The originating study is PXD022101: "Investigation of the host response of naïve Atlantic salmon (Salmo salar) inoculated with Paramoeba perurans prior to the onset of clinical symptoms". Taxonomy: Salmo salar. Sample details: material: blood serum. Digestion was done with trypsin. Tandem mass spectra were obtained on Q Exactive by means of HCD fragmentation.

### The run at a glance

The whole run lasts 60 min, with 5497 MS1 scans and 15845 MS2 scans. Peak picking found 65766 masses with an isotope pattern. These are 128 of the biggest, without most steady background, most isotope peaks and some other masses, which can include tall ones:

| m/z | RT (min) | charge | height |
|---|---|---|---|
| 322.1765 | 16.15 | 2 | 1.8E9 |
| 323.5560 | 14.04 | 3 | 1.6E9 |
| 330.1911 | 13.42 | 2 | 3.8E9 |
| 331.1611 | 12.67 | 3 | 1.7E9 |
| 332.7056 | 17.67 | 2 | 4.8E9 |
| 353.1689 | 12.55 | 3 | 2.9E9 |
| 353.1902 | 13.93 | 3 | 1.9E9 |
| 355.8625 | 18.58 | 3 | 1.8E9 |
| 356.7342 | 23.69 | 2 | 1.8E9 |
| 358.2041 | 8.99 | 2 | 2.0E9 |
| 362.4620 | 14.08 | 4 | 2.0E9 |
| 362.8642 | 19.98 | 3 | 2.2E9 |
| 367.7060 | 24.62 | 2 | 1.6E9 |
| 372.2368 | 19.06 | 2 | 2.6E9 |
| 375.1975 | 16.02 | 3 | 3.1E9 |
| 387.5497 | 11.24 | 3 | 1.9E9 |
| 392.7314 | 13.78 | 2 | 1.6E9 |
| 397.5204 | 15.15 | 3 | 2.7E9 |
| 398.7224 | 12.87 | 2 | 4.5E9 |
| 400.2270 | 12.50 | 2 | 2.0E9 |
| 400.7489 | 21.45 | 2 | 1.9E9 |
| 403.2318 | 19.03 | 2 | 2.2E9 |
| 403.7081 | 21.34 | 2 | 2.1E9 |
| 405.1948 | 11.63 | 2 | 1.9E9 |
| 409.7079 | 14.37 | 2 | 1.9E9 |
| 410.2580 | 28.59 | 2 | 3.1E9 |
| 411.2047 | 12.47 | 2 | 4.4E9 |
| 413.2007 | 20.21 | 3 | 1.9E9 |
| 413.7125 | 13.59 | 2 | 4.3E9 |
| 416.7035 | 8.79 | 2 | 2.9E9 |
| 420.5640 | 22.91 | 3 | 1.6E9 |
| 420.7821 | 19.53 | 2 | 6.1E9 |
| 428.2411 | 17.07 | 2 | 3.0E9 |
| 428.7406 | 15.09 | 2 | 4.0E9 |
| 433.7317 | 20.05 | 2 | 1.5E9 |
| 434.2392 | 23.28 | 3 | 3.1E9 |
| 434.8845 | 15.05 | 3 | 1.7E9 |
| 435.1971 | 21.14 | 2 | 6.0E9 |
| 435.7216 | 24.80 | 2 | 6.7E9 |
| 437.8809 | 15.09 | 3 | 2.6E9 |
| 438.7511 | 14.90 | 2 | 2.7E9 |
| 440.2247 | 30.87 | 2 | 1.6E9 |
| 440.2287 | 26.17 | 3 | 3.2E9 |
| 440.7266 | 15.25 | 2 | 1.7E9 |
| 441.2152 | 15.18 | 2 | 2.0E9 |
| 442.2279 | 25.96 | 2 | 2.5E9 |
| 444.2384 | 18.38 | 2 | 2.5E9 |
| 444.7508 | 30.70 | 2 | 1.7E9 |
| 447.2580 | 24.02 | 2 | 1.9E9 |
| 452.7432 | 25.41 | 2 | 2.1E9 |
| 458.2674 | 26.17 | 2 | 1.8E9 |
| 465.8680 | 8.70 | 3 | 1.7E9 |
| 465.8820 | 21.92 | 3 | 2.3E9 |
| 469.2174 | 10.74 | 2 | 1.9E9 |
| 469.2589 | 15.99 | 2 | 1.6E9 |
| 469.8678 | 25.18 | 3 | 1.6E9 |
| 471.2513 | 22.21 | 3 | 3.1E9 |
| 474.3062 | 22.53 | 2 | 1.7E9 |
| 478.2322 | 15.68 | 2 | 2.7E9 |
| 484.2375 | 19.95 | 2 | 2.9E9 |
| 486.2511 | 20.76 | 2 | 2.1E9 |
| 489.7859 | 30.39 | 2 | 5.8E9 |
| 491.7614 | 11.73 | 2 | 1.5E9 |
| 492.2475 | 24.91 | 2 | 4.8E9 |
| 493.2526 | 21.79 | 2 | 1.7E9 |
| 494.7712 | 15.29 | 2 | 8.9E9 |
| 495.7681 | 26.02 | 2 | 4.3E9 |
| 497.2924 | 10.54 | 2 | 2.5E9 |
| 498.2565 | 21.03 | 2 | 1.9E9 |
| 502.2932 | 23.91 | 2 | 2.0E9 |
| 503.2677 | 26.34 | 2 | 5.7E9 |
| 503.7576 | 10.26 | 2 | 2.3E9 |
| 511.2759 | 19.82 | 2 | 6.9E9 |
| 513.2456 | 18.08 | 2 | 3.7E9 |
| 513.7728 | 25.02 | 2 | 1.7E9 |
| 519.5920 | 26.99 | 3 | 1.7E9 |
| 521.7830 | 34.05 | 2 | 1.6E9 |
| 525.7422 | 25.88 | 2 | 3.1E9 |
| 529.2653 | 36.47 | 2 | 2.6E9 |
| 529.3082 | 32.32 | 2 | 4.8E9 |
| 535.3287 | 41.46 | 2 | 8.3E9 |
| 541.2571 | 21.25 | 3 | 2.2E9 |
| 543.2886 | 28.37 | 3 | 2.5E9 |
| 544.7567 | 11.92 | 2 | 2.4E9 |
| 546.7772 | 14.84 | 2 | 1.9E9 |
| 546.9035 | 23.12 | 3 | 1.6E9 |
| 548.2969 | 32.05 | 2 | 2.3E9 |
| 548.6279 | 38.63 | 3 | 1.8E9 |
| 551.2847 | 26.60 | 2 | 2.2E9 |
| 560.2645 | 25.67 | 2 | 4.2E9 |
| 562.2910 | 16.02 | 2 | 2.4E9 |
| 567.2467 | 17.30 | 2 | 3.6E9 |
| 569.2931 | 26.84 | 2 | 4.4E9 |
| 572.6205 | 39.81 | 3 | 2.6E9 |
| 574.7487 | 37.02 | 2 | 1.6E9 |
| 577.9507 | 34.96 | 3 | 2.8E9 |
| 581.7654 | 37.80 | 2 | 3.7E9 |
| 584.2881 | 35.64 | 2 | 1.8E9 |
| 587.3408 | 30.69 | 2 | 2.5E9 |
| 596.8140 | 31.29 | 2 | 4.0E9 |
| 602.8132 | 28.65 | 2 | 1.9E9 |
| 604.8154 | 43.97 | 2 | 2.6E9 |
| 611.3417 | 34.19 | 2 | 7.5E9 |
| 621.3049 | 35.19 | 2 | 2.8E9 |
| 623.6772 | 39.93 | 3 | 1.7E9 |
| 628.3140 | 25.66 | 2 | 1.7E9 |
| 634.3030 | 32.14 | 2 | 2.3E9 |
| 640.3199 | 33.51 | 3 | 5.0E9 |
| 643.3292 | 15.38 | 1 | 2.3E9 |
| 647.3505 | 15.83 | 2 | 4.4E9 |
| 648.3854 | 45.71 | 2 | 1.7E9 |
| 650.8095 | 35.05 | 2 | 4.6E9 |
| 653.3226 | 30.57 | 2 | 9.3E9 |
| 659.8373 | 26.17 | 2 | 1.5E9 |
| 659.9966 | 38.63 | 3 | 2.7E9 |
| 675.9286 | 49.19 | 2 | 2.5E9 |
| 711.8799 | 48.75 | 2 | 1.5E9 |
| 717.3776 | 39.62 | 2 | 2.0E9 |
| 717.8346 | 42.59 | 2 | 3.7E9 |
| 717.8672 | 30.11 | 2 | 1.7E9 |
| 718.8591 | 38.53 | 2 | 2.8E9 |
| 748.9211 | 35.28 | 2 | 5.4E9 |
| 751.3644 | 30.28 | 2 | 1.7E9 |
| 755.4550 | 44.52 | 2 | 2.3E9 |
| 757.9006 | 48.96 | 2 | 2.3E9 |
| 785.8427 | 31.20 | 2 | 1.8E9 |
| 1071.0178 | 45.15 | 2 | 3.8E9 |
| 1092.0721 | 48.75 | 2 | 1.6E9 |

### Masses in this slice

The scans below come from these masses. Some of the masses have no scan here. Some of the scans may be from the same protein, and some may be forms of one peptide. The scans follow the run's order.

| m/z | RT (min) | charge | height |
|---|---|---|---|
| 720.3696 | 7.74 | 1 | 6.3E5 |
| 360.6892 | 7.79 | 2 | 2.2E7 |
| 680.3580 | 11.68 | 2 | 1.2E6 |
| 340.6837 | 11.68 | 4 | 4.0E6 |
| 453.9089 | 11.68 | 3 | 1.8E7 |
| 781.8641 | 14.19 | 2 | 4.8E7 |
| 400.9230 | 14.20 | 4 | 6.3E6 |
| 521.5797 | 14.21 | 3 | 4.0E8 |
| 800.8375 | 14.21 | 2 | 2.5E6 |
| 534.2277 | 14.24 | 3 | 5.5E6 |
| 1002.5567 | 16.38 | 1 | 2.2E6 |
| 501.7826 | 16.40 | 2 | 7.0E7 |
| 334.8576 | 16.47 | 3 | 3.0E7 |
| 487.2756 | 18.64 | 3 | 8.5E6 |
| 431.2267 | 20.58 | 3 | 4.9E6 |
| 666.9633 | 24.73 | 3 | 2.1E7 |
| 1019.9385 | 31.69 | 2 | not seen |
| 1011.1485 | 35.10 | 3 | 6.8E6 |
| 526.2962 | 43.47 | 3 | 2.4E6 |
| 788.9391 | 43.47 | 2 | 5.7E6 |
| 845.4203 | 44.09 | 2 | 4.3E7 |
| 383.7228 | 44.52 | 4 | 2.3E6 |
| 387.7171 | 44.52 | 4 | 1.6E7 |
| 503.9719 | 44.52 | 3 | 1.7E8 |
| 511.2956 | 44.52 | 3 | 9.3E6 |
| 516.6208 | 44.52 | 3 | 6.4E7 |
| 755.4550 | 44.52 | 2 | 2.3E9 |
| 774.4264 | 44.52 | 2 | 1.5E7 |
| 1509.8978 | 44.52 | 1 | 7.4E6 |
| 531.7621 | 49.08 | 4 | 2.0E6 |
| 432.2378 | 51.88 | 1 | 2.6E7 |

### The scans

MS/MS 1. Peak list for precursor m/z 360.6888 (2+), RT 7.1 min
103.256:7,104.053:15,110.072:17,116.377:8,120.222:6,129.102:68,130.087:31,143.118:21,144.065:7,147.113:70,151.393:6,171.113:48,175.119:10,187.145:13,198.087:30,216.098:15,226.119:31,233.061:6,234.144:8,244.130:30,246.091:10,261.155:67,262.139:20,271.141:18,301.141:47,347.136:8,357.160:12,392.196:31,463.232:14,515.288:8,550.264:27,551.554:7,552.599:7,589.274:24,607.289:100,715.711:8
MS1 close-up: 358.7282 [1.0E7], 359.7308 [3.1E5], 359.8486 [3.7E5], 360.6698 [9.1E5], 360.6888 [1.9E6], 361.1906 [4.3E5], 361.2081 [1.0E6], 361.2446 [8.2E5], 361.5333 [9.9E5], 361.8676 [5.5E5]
Ranking:
1. LGSAMNK (prob. 99%)
From: Leucine-rich repeat-containing protein DDB_G0290503 isoform X1 (LOC106569441, A0ABM3CUI0)
Peaks accounted for: immonium M (104.053), y1-H2O (129.102), y1-NH3 (130.087), a2 (143.118), y1 (147.113), b2 (171.113), int GSA-H2O (198.087), int GSA (216.098), y2-NH3 (244.130), int MN (246.091), y2 (261.155), int GSAM (347.136), y3 (392.196), y4 (463.232), y5 (550.264), y6-H2O (589.274), y6 (607.289)

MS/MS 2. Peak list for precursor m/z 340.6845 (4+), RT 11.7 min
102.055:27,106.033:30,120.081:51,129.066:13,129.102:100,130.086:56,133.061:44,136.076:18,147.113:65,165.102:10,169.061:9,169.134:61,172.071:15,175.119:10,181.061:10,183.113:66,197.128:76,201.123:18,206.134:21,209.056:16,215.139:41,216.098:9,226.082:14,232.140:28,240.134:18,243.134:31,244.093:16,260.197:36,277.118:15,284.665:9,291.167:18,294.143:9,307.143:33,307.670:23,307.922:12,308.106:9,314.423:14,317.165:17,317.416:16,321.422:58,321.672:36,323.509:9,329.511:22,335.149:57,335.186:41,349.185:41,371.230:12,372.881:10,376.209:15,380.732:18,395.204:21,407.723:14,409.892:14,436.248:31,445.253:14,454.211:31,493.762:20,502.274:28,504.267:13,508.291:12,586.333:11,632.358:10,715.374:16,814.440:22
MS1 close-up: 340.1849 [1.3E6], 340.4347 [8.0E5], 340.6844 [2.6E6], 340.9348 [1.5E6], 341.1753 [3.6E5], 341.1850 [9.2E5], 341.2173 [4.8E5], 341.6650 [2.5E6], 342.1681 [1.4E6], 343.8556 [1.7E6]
Ranking:
1. DQLNEKKDELK (prob. 99%)
From: Leucine-rich repeat-containing protein DDB_G0290503 isoform X1 (LOC106569441, A0ABM3CUI0)
Peaks accounted for: immonium E (102.055), y1-H2O (129.102), y1-NH3 (130.086), y1 (147.113), a2 (216.098), b2-H2O (226.082), b2 (244.093), y2 (260.197), y8(3+) (335.186), y3-H2O (371.230), y9(3+) (372.881), y6(2+) (380.732), y7-H2O(2+) (436.248), y7(2+) (445.253), y8-NH3(2+) (493.762), y8(2+) (502.274), y4 (504.267), y5 (632.358)

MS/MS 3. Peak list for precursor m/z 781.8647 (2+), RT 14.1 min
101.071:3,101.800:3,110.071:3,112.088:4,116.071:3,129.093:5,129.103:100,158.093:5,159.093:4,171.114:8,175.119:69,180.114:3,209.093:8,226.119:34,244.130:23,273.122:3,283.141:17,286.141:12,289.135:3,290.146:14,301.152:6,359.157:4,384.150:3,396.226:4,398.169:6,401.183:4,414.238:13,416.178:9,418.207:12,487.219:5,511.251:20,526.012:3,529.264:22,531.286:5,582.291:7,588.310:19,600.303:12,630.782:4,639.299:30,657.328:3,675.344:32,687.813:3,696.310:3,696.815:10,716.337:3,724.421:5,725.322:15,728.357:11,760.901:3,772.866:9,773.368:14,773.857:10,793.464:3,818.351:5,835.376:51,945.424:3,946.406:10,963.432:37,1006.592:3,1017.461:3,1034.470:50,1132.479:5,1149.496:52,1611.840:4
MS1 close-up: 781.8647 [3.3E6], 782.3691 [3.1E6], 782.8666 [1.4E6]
Ranking:
1. LGDKDAQC[+57.0215]SGLQDR (prob. 99%)
From: Leucine-rich repeat-containing protein DDB_G0290503 isoform X1 (LOC106569441, A0ABM3CUI0)
Peaks accounted for: immonium Q (101.071), immonium R-NH3 (112.088), y1-NH3 (158.093), b2 (171.114), y1 (175.119), int DK (244.130), y2-NH3 (273.122), b3 (286.141), y2 (290.146), int GDK (301.152), int DKD (359.157), b4-H2O (396.226), y3-NH3 (401.183), b4 (414.238), int GDKD (416.178), y3 (418.207), b5-H2O (511.251), b5 (529.264), y4 (531.286), b6-H2O (582.291), y5 (588.310), b6 (600.303), y11-NH3(2+) (630.782), y11(2+) (639.299), y6-H2O (657.328), y6 (675.344), y12-H2O(2+) (687.813), y12(2+) (696.815), y13(2+) (725.322), b7 (728.357), precursor-H2O(2+) (772.866), precursor-H2O(2+) iso1 (773.368), y7-NH3 (818.351), y7 (835.376), y8-H2O (945.424), y8-NH3 (946.406), y8 (963.432), y9 (1034.470), y10-NH3 (1132.479), y10 (1149.496)

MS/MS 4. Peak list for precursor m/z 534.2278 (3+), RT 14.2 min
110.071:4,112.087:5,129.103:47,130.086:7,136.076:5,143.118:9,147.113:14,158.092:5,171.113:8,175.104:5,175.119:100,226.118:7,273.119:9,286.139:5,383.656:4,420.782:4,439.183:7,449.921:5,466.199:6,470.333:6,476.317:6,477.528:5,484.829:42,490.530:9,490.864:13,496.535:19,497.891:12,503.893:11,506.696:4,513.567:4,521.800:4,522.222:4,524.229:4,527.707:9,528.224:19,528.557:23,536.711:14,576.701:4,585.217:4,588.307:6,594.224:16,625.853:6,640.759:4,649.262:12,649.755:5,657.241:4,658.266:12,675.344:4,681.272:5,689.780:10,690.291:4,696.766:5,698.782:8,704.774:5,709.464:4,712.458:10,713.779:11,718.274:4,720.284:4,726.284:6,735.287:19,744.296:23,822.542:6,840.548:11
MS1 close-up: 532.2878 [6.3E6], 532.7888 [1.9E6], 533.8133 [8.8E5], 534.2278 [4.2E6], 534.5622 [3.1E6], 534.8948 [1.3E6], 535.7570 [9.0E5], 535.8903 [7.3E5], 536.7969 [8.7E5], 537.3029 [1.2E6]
Relative to scan 3, the neutral mass is about 37.95 Da heavier. The peaks in common include scan 3's b2, b3, y1, y5 and y6. Moved by the same mass, divided by the ion's charge: scan 3's y11(2+) to 658.266, y13(2+) to 744.296.
Ranking:
1. LGDKDAQC[+57.0215]SGLQDR and a calcium ion in place of two protons (+37.947 Da), position not fixed by the fragments (prob. 90%)
From: Leucine-rich repeat-containing protein DDB_G0290503 isoform X1 (LOC106569441, A0ABM3CUI0)
Peaks accounted for: immonium R-NH3 (112.087), a2 (143.118), y1-NH3 (158.092), b2 (171.113), y1 (175.119), y2-NH3 (273.119), b3 (286.139), b7(2+) (383.656), y11(3+) (439.183), y12(3+) (477.528), y13(3+) (496.535), precursor-H2O(3+) (528.224), precursor-NH3(3+) (528.557), y10-H2O(2+) (585.217), y5 (588.307), y10(2+) (594.224), y11-H2O(2+) (649.262), y11-NH3(2+) (649.755), y11(2+) (658.266), y6 (675.344), b13-H2O(2+) (704.774), b13(2+) (713.779), y13-H2O(2+) (735.287), y13(2+) (744.296)

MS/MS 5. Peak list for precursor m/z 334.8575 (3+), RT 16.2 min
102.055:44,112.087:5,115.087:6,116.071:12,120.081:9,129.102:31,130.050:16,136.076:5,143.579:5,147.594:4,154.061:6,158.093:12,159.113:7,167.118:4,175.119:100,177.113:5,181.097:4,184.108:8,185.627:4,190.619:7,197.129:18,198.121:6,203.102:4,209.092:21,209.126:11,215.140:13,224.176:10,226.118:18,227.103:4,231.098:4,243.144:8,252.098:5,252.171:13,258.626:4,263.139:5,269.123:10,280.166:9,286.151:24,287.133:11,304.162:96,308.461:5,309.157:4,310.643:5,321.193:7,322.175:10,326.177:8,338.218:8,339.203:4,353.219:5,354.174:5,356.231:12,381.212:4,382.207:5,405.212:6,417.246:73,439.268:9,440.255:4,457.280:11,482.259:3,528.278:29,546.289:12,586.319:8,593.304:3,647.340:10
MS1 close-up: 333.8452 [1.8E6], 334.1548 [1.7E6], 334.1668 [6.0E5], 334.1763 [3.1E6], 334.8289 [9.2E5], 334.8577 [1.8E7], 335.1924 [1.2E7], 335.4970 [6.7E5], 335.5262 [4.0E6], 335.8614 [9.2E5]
Ranking:
1. NKLTELER (prob. 99%)
From: Leucine-rich repeat-containing protein DDB_G0290503 isoform X1 (LOC106569441, A0ABM3CUI0)
Peaks accounted for: immonium E (102.055), immonium R-NH3 (112.087), y2-H2O(2+) (143.579), y1-NH3 (158.093), y1 (175.119), int LT-H2O (197.129), int TE-CO (203.102), y3(2+) (209.126), int LT (215.140), b2-NH3 (226.118), int TE (231.098), b2 (243.144), y2-H2O (286.151), y2-NH3 (287.133), y2 (304.162), b3-H2O (338.218), b3-NH3 (339.203), b3 (356.231), y3 (417.246), b4-H2O (439.268), b4-NH3 (440.255), b4 (457.280), y4-H2O (528.278), y4 (546.289), b5 (586.319), y5 (647.340)

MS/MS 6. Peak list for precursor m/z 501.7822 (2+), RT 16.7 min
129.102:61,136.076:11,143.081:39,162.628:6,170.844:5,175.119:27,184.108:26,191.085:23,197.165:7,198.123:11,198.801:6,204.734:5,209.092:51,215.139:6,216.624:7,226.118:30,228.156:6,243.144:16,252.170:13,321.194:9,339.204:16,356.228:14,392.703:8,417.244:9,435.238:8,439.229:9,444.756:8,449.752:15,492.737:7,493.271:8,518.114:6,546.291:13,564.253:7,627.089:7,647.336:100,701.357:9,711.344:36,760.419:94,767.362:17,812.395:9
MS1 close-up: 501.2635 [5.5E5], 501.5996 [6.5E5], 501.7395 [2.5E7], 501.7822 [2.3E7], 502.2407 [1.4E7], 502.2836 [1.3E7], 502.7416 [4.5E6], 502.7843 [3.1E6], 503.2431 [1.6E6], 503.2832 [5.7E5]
The same neutral mass as scan 5, at another charge and at about the same time. Shared peaks include scan 5's b2, b3, y1, y3, y4 and y5.
Ranking:
1. NKLTELER (prob. 99%)
From: Leucine-rich repeat-containing protein DDB_G0290503 isoform X1 (LOC106569441, A0ABM3CUI0)
Peaks accounted for: y1 (175.119), int LT (215.139), b2-NH3 (226.118), b2 (243.144), b3-NH3 (339.204), b3 (356.228), y3 (417.244), y7(2+) (444.756), precursor-NH3(2+) (493.271), y4 (546.291), y5 (647.336), y6 (760.419)

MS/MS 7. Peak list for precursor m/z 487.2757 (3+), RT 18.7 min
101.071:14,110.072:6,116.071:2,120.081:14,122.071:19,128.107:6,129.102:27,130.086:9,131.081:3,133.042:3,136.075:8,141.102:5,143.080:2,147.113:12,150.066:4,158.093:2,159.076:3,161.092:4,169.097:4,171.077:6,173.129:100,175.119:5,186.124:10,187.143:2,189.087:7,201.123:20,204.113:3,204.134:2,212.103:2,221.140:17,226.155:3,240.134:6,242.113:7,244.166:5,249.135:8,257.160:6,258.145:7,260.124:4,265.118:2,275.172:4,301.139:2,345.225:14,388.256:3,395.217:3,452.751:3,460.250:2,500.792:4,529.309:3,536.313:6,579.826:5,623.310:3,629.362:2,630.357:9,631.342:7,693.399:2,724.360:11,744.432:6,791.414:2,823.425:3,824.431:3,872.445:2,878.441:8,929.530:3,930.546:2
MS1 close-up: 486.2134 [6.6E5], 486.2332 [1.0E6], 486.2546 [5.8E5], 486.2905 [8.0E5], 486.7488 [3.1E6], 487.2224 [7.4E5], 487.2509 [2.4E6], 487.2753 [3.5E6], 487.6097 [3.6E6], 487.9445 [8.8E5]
Ranking:
1. TVTSAAK[+57.0215]INELQK (prob. 75%)
From: Leucine-rich repeat-containing protein DDB_G0290503 isoform X1 (LOC106569441, A0ABM3CUI0), if the peptide is right
Peaks accounted for: immonium Q (101.071), y1-H2O (129.102), y1-NH3 (130.086), int SA-CO (131.081), int AA (143.080), y1 (147.113), int SA (159.076), int TS-CO (161.092), int TS-H2O (171.077), a2 (173.129), int TS (189.087), b2 (201.123), int TSA-H2O (242.113), y2-H2O (257.160), y2-NH3 (258.145), int TSA (260.124), y2 (275.172), y3 (388.256), y8(2+) (500.792), y9(2+) (536.313), y10(2+) (579.826), y11(2+) (630.357), y5 (631.342), y6 (744.432)

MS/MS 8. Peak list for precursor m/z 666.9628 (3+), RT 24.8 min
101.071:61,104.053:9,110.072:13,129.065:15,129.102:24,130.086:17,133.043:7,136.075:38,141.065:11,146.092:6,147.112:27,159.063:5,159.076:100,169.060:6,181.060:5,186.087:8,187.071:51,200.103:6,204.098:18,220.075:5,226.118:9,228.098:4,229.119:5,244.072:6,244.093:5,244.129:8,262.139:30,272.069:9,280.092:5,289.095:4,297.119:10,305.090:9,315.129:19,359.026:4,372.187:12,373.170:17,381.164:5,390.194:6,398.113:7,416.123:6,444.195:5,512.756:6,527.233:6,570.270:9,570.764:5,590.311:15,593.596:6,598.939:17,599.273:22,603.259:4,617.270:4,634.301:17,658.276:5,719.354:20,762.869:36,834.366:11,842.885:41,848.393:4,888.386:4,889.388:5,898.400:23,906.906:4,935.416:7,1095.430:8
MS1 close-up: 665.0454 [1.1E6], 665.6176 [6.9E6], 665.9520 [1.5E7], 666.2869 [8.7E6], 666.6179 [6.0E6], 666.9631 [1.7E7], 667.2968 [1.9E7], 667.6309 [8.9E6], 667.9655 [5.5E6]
Ranking:
1. DAQC[+57.0215]SGLQDRYDSLQDK (prob. 99%)
From: Leucine-rich repeat-containing protein DDB_G0290503 isoform X1 (LOC106569441, A0ABM3CUI0)
Peaks accounted for: immonium Q (101.071), y1-H2O (129.102), y1-NH3 (130.086), immonium C(cam) (133.043), immonium Y (136.075), y1 (147.112), a2 (159.076), b2-H2O (169.060), b2 (187.071), int AQ (200.103), int QD (244.093), y2-H2O (244.129), y2 (262.139), int QC[+57.0215] (289.095), b3-H2O (297.119), int C[+57.0215]SG (305.090), b3 (315.129), y3-H2O (372.187), y3-NH3 (373.170), y3 (390.194), y8(2+) (512.756), y9(2+) (570.270), y5 (590.311), y10(2+) (634.301), y12(2+) (719.354), y13(2+) (762.869), y14-NH3(2+) (834.366), y14(2+) (842.885), y15-NH3(2+) (898.400), y15(2+) (906.906)

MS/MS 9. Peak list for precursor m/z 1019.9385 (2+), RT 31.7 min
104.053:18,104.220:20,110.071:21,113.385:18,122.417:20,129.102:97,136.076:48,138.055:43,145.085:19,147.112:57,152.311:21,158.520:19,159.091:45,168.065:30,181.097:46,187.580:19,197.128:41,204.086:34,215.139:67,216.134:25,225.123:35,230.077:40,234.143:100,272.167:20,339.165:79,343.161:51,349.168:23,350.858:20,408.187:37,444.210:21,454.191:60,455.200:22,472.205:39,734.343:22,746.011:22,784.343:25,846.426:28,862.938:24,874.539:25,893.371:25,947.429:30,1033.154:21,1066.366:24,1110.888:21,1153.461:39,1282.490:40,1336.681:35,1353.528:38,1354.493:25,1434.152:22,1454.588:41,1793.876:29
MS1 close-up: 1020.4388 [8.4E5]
Ranking:
1. ELNDLTAEMEDKADDDSK (prob. 99%)
From: Leucine-rich repeat-containing protein DDB_G0290503 isoform X1 (LOC106569441, A0ABM3CUI0)
Peaks accounted for: immonium M (104.053), y1-H2O (129.102), y1 (147.112), a2 (215.139), y2-H2O (216.134), b2-H2O (225.123), y2 (234.143), b3-H2O (339.165), int LND (343.161), y3 (349.168), b4-H2O (454.191), b4 (472.205), y14(2+) (784.343), y8 (893.371), y10 (1153.461), y11 (1282.490), y12 (1353.528), y13 (1454.588)

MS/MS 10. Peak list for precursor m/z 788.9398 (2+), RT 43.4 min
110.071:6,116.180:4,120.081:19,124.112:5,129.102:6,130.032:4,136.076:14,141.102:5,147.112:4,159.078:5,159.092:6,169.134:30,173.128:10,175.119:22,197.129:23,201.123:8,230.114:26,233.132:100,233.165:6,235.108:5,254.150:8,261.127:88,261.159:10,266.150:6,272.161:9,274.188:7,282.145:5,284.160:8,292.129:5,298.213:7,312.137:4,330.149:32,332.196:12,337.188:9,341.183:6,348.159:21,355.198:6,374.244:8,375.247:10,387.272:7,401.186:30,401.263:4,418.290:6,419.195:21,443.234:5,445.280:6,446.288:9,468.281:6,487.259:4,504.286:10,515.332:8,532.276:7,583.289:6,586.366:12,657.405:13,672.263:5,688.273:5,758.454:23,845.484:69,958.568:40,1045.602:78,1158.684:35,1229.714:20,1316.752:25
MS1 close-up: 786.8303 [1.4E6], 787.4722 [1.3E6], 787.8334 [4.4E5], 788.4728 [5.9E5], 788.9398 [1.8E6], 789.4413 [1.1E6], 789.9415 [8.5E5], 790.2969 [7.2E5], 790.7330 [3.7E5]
Ranking:
1. M[+15.9949]LSALSLSTAAQIVR (prob. 99%)
From: Leucine-rich repeat-containing protein DDB_G0290503 isoform X1 (LOC106569441, A0ABM3CUI0)
Peaks accounted for: int SA (159.078), int LS-CO (173.128), y1 (175.119), b2-CH4SO (197.129), int LS (201.123), a2 (233.132), int LSA-H2O (254.150), b2 (261.127), int LSA (272.161), y2 (274.188), b3-CH4SO (284.160), b3-H2O (330.149), b3 (348.159), b4-CH4SO (355.198), y3 (387.272), b4-H2O (401.186), b4 (419.195), b5-CH4SO (468.281), a5 (504.286), y4 (515.332), b5 (532.276), y5 (586.366), y6 (657.405), y7 (758.454), y8 (845.484), y9 (958.568), y10 (1045.602), y11 (1158.684), y12 (1229.714), y13 (1316.752)

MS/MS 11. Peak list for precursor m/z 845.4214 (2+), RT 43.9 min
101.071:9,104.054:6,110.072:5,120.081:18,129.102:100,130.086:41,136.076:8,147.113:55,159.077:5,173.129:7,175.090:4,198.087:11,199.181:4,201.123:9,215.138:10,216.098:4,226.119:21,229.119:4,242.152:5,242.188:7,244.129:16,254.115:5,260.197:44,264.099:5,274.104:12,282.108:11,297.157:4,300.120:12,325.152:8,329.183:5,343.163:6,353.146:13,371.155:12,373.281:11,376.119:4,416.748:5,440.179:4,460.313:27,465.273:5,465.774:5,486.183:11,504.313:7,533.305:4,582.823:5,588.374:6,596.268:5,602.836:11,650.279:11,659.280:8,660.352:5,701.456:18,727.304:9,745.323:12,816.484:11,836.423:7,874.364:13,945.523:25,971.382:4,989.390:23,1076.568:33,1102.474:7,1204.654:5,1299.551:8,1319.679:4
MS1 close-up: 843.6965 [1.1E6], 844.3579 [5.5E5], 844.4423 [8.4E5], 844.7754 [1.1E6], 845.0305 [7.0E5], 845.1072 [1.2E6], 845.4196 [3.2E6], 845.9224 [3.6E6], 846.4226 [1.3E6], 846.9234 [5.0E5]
Ranking:
1. [-17.0265]-QTSADKMEDLQSLLK (prob. 99%)
From: Leucine-rich repeat-containing protein DDB_G0290503 isoform X1 (LOC106569441, A0ABM3CUI0)
Peaks accounted for: immonium Q (101.071), immonium M (104.054), y1-H2O (129.102), y1-NH3 (130.086), y1 (147.113), int SA (159.077), int SL-CO (173.129), int QS-H2O (198.087), int SL (201.123), int QS (216.098), int DL (229.119), int LQ (242.152), y2-H2O (242.188), int DK (244.129), y2 (260.197), int SAD (274.104), b3-H2O (282.108), b3 (300.120), int LQS (329.183), a4 (343.163), b4-H2O (353.146), b4 (371.155), y3 (373.281), int MED (376.119), y4 (460.313), b5 (486.183), y5 (588.374), b6-H2O (596.268), y10(2+) (602.836), b12-H2O(2+) (650.279), b12(2+) (659.280), y11(2+) (660.352), y6 (701.456), b7-H2O (727.304), b7 (745.323), y7 (816.484), precursor-H2O(2+) (836.423), b8 (874.364), y8 (945.523), b9-H2O (971.382), b9 (989.390), y9 (1076.568), b10 (1102.474), y10 (1204.654), b12-H2O (1299.551), y11 (1319.679)

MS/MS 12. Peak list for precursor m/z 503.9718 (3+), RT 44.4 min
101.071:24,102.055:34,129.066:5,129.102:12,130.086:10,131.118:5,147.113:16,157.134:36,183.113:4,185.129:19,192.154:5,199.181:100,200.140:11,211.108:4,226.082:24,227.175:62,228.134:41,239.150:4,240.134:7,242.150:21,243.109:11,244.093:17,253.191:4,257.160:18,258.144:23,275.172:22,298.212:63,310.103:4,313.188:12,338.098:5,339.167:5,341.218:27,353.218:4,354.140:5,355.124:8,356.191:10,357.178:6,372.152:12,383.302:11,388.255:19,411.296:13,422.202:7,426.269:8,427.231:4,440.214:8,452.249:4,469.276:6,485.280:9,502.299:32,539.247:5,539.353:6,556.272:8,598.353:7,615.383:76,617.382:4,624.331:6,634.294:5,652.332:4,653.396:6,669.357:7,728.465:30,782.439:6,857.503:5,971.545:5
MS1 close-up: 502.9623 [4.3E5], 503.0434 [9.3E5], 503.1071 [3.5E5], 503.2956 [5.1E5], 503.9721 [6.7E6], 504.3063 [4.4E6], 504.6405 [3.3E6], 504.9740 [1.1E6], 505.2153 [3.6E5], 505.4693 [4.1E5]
Ranking:
1. IIAIQNEILNLQK (prob. 99%)
From: Leucine-rich repeat-containing protein DDB_G0290503 isoform X1 (LOC106569441, A0ABM3CUI0)
Peaks accounted for: immonium Q (101.071), immonium E (102.055), y1-H2O (129.102), y1-NH3 (130.086), y1 (147.113), int IA-CO (157.134), int IA (185.129), a2 (199.181), int LN-CO (200.140), int NE-H2O (226.082), b2 (227.175), int LN (228.134), int IQ (242.150), int QN (243.109), int NE (244.093), y2-H2O (257.160), y2-NH3 (258.144), y2 (275.172), b3 (298.212), int AIQ (313.188), int NEI-H2O (339.167), int ILN (341.218), int QNE-H2O (354.140), int IQN (356.191), int NEI (357.178), int QNE (372.152), a4 (383.302), y3 (388.255), b4 (411.296), int IAIQ (426.269), int AIQN (427.231), int LNLQ (469.276), y4 (502.299), b5 (539.353), y5-NH3 (598.353), y5 (615.383), b6 (653.396), y6 (728.465), b7 (782.439), y7 (857.503), y8 (971.545)

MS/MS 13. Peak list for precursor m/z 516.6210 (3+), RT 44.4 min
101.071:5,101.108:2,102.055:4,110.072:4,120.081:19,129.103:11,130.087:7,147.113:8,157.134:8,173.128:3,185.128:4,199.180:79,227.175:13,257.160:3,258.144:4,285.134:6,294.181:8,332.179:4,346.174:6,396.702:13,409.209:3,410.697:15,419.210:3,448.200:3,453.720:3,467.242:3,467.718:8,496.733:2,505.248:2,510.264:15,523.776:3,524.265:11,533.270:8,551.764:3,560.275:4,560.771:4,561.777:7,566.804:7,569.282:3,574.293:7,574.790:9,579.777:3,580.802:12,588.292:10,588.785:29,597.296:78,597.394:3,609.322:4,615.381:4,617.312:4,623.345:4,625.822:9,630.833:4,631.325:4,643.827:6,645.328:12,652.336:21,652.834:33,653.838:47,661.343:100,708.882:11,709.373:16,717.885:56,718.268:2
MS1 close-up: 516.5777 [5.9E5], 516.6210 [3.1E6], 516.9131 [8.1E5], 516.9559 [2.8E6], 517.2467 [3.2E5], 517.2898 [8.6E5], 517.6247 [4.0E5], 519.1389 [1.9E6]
Compared with scan 12, this peptide measures about 37.95 Da heavier. Shared peaks include that scan's b2, y1 and y5.
Ranking:
1. IIAIQNEILNLQK and a calcium ion in place of two protons (+37.947 Da), position not fixed by the fragments (prob. 90%)
From: Leucine-rich repeat-containing protein DDB_G0290503 isoform X1 (LOC106569441, A0ABM3CUI0)
Peaks accounted for: immonium Q (101.071), immonium K (101.108), y1-H2O (129.103), y1-NH3 (130.087), y1 (147.113), int IA-CO (157.134), int IA (185.128), a2 (199.180), b2 (227.175), y2-H2O (257.160), y2-NH3 (258.144), y8(2+) (505.248), y9-H2O(2+) (560.275), y9-NH3(2+) (560.771), y9(2+) (569.282), y5 (615.381), y10-NH3(2+) (617.312), y10(2+) (625.822), y11-H2O(2+) (652.336), y11-NH3(2+) (652.834), y11(2+) (661.343), y12-H2O(2+) (708.882), y12-NH3(2+) (709.373), y12(2+) (717.885)

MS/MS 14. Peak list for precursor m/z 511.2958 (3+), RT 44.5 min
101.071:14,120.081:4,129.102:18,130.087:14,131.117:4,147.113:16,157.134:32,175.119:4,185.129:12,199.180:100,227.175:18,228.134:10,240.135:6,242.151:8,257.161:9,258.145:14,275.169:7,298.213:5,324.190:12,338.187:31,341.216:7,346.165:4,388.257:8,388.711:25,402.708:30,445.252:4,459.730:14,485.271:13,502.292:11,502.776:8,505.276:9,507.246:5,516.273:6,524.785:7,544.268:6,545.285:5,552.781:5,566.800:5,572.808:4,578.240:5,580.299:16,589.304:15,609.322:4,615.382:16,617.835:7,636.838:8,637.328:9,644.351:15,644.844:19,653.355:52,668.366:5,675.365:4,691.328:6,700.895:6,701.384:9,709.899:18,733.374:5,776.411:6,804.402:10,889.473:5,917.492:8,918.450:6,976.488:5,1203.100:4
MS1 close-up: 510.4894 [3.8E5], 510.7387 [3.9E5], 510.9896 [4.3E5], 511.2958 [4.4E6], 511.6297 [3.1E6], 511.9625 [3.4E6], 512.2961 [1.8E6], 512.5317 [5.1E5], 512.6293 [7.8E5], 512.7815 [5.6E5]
Against scan 12, the neutral mass is about 21.97 Da heavier. Recurring here: scan 12's b2, b3, y1, y2, y3, y4 and y5.
Ranking:
1. IIAIQNEILNLQK plus a sodium ion in place of a proton (+21.982 Da), site not determined (prob. 90%)
From: Leucine-rich repeat-containing protein DDB_G0290503 isoform X1 (LOC106569441, A0ABM3CUI0)
Peaks accounted for: immonium Q (101.071), y1-H2O (129.102), y1-NH3 (130.087), y1 (147.113), int IA-CO (157.134), int IA (185.129), a2 (199.180), b2 (227.175), int LN (228.134), int IQ (242.151), y2-H2O (257.161), y2-NH3 (258.145), y2 (275.169), b3 (298.213), int ILN (341.216), y3 (388.257), y4-NH3 (485.271), y4 (502.292), y9-NH3(2+) (552.781), y10-NH3(2+) (609.322), y5 (615.382), y10(2+) (617.835), y11-H2O(2+) (644.351), y11-NH3(2+) (644.844), y11(2+) (653.355), y12-H2O(2+) (700.895), y12-NH3(2+) (701.384), y12(2+) (709.899), b8 (917.492), y8-NH3 (976.488)

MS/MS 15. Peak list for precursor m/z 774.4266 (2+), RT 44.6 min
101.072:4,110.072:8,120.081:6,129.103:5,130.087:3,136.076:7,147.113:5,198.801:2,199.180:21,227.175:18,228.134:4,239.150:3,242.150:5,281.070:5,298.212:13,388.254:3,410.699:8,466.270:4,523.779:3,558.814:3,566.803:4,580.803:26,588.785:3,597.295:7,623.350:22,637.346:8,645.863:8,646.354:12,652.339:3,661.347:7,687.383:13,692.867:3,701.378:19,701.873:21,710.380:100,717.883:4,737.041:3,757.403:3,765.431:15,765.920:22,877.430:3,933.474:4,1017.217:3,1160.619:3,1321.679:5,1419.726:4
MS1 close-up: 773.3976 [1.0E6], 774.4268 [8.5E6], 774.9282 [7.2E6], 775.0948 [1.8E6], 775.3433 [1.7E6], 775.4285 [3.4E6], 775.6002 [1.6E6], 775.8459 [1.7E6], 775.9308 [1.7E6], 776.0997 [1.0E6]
Same neutral mass as scan 13, at another charge and at about the same time. The peaks in common include that scan's b2, y1, y11(2+) and y12(2+).
Ranking:
1. IIAIQNEILNLQK, carrying a calcium ion in place of two protons (+37.947 Da) at an undetermined site (prob. 90%)
From: Leucine-rich repeat-containing protein DDB_G0290503 isoform X1 (LOC106569441, A0ABM3CUI0)
Peaks accounted for: immonium Q (101.072), y1-H2O (129.103), y1-NH3 (130.087), y1 (147.113), a2 (199.180), b2 (227.175), b3 (298.212), y3 (388.254), y11-H2O(2+) (652.339), y11(2+) (661.347), y12(2+) (717.883), precursor-H2O(2+) (765.431), precursor-NH3(2+) (765.920), y7-H2O (877.430), b8 (933.474), b10 (1160.619), y11 (1321.679)

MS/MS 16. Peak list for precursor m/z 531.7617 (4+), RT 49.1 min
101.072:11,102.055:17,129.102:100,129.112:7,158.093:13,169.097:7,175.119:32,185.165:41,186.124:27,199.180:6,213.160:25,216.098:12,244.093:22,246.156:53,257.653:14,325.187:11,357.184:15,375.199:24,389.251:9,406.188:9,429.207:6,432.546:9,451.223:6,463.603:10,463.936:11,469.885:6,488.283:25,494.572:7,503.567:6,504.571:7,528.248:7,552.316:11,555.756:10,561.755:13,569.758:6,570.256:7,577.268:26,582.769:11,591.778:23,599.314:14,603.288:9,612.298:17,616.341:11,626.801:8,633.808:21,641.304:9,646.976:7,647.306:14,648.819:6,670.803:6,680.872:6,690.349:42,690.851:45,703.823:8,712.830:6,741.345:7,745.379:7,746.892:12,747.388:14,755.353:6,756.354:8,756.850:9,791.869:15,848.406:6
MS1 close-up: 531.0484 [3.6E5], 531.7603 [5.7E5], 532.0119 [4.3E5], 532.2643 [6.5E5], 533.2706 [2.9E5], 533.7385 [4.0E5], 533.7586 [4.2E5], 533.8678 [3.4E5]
Ranking:
1. GKNEIASEISALQEQLEAR plus a calcium ion in place of two protons (+37.947 Da), site not determined (prob. 90%)
From: Leucine-rich repeat-containing protein DDB_G0290503 isoform X1 (LOC106569441, A0ABM3CUI0)
Peaks accounted for: immonium Q (101.072), immonium E (102.055), immonium R (129.112), y1-NH3 (158.093), b2-NH3 (169.097), y1 (175.119), b2 (186.124), y2 (246.156), y3-H2O (357.184), y3 (375.199), b4 (429.207), y4 (488.283), b11(2+) (569.758), b11(2+) iso1 (570.256), y5-NH3 (599.314), y5 (616.341), y12-H2O(2+) (703.823), y12(2+) (712.830), y6 (745.379), y13(2+) (756.354), y13(2+) iso1 (756.850), y14(2+) (791.869), y15(2+) (848.406)

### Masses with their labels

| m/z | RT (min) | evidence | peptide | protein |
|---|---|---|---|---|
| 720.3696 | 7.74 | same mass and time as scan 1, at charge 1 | LGSAMNK | Leucine-rich repeat-containing protein DDB_G0290503 isoform X1 (A0ABM3CUI0) |
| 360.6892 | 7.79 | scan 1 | LGSAMNK | Leucine-rich repeat-containing protein DDB_G0290503 isoform X1 (A0ABM3CUI0) |
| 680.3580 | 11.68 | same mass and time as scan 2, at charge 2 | DQLNEKKDELK | Leucine-rich repeat-containing protein DDB_G0290503 isoform X1 (A0ABM3CUI0) |
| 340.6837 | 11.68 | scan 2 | DQLNEKKDELK | Leucine-rich repeat-containing protein DDB_G0290503 isoform X1 (A0ABM3CUI0) |
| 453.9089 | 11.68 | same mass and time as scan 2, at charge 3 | DQLNEKKDELK | Leucine-rich repeat-containing protein DDB_G0290503 isoform X1 (A0ABM3CUI0) |
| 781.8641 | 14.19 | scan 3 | LGDKDAQC[+57.0215]SGLQDR | Leucine-rich repeat-containing protein DDB_G0290503 isoform X1 (A0ABM3CUI0) |
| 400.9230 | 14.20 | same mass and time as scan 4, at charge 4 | LGDKDAQC[+57.0215]SGLQDR with a calcium ion in place of two protons (+37.947 Da) (unlocalised) | Leucine-rich repeat-containing protein DDB_G0290503 isoform X1 (A0ABM3CUI0) |
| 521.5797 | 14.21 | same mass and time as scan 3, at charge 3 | LGDKDAQC[+57.0215]SGLQDR | Leucine-rich repeat-containing protein DDB_G0290503 isoform X1 (A0ABM3CUI0) |
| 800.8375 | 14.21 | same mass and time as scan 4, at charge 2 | LGDKDAQC[+57.0215]SGLQDR + a calcium ion in place of two protons (+37.947 Da) (site open) | Leucine-rich repeat-containing protein DDB_G0290503 isoform X1 (A0ABM3CUI0) |
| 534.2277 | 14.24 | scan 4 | LGDKDAQC[+57.0215]SGLQDR with a calcium ion in place of two protons (+37.947 Da) (unlocalised) | Leucine-rich repeat-containing protein DDB_G0290503 isoform X1 (A0ABM3CUI0) |
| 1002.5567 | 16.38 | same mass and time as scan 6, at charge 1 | NKLTELER | Leucine-rich repeat-containing protein DDB_G0290503 isoform X1 (A0ABM3CUI0) |
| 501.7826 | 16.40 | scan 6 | NKLTELER | Leucine-rich repeat-containing protein DDB_G0290503 isoform X1 (A0ABM3CUI0) |
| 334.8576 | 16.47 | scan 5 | NKLTELER | Leucine-rich repeat-containing protein DDB_G0290503 isoform X1 (A0ABM3CUI0) |
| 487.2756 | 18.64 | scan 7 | TVTSAAK[+57.0215]INELQK (uncertain) | Leucine-rich repeat-containing protein DDB_G0290503 isoform X1 (A0ABM3CUI0), if the peptide is right |
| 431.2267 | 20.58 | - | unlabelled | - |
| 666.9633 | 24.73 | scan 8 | DAQC[+57.0215]SGLQDRYDSLQDK | Leucine-rich repeat-containing protein DDB_G0290503 isoform X1 (A0ABM3CUI0) |
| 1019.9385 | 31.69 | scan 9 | ELNDLTAEMEDKADDDSK | Leucine-rich repeat-containing protein DDB_G0290503 isoform X1 (A0ABM3CUI0) |
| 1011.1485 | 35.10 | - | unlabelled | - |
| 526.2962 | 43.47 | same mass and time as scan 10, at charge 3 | M[+15.9949]LSALSLSTAAQIVR | Leucine-rich repeat-containing protein DDB_G0290503 isoform X1 (A0ABM3CUI0) |
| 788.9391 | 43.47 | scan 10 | M[+15.9949]LSALSLSTAAQIVR | Leucine-rich repeat-containing protein DDB_G0290503 isoform X1 (A0ABM3CUI0) |
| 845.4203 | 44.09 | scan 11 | [-17.0265]-QTSADKMEDLQSLLK | Leucine-rich repeat-containing protein DDB_G0290503 isoform X1 (A0ABM3CUI0) |
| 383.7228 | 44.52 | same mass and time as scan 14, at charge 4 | IIAIQNEILNLQK, carrying a sodium ion in place of a proton (+21.982 Da) at an undetermined site | Leucine-rich repeat-containing protein DDB_G0290503 isoform X1 (A0ABM3CUI0) |
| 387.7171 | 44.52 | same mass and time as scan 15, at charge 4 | IIAIQNEILNLQK + a calcium ion in place of two protons (+37.947 Da) (site open) | Leucine-rich repeat-containing protein DDB_G0290503 isoform X1 (A0ABM3CUI0) |
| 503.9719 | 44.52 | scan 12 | IIAIQNEILNLQK | Leucine-rich repeat-containing protein DDB_G0290503 isoform X1 (A0ABM3CUI0) |
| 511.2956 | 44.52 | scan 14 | IIAIQNEILNLQK + a sodium ion in place of a proton (+21.982 Da) (site open) | Leucine-rich repeat-containing protein DDB_G0290503 isoform X1 (A0ABM3CUI0) |
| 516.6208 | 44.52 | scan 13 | IIAIQNEILNLQK and a calcium ion in place of two protons (+37.947 Da), position not fixed by the fragments | Leucine-rich repeat-containing protein DDB_G0290503 isoform X1 (A0ABM3CUI0) |
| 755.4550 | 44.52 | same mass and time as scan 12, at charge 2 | IIAIQNEILNLQK | Leucine-rich repeat-containing protein DDB_G0290503 isoform X1 (A0ABM3CUI0) |
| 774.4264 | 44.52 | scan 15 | IIAIQNEILNLQK and a calcium ion in place of two protons (+37.947 Da), position not fixed by the fragments | Leucine-rich repeat-containing protein DDB_G0290503 isoform X1 (A0ABM3CUI0) |
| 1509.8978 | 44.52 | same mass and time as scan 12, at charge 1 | IIAIQNEILNLQK | Leucine-rich repeat-containing protein DDB_G0290503 isoform X1 (A0ABM3CUI0) |
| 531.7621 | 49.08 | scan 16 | GKNEIASEISALQEQLEAR and a calcium ion in place of two protons (+37.947 Da), position not fixed by the fragments | Leucine-rich repeat-containing protein DDB_G0290503 isoform X1 (A0ABM3CUI0) |
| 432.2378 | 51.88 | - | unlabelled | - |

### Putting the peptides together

- Scans 1, 2, 3, 4, 5, 6, 8, 9, 10, 11, 12, 13, 14, 15 and 16: 10 peptides of Leucine-rich repeat-containing protein DDB_G0290503 isoform X1 (LOC106569441, A0ABM3CUI0). These scans cover residues 576-593, 611-625, 764-791, 861-873, 949-959, 977-984, 991-1005 and 1049-1067 of its 2322 residues. Scan 7 may belong here too.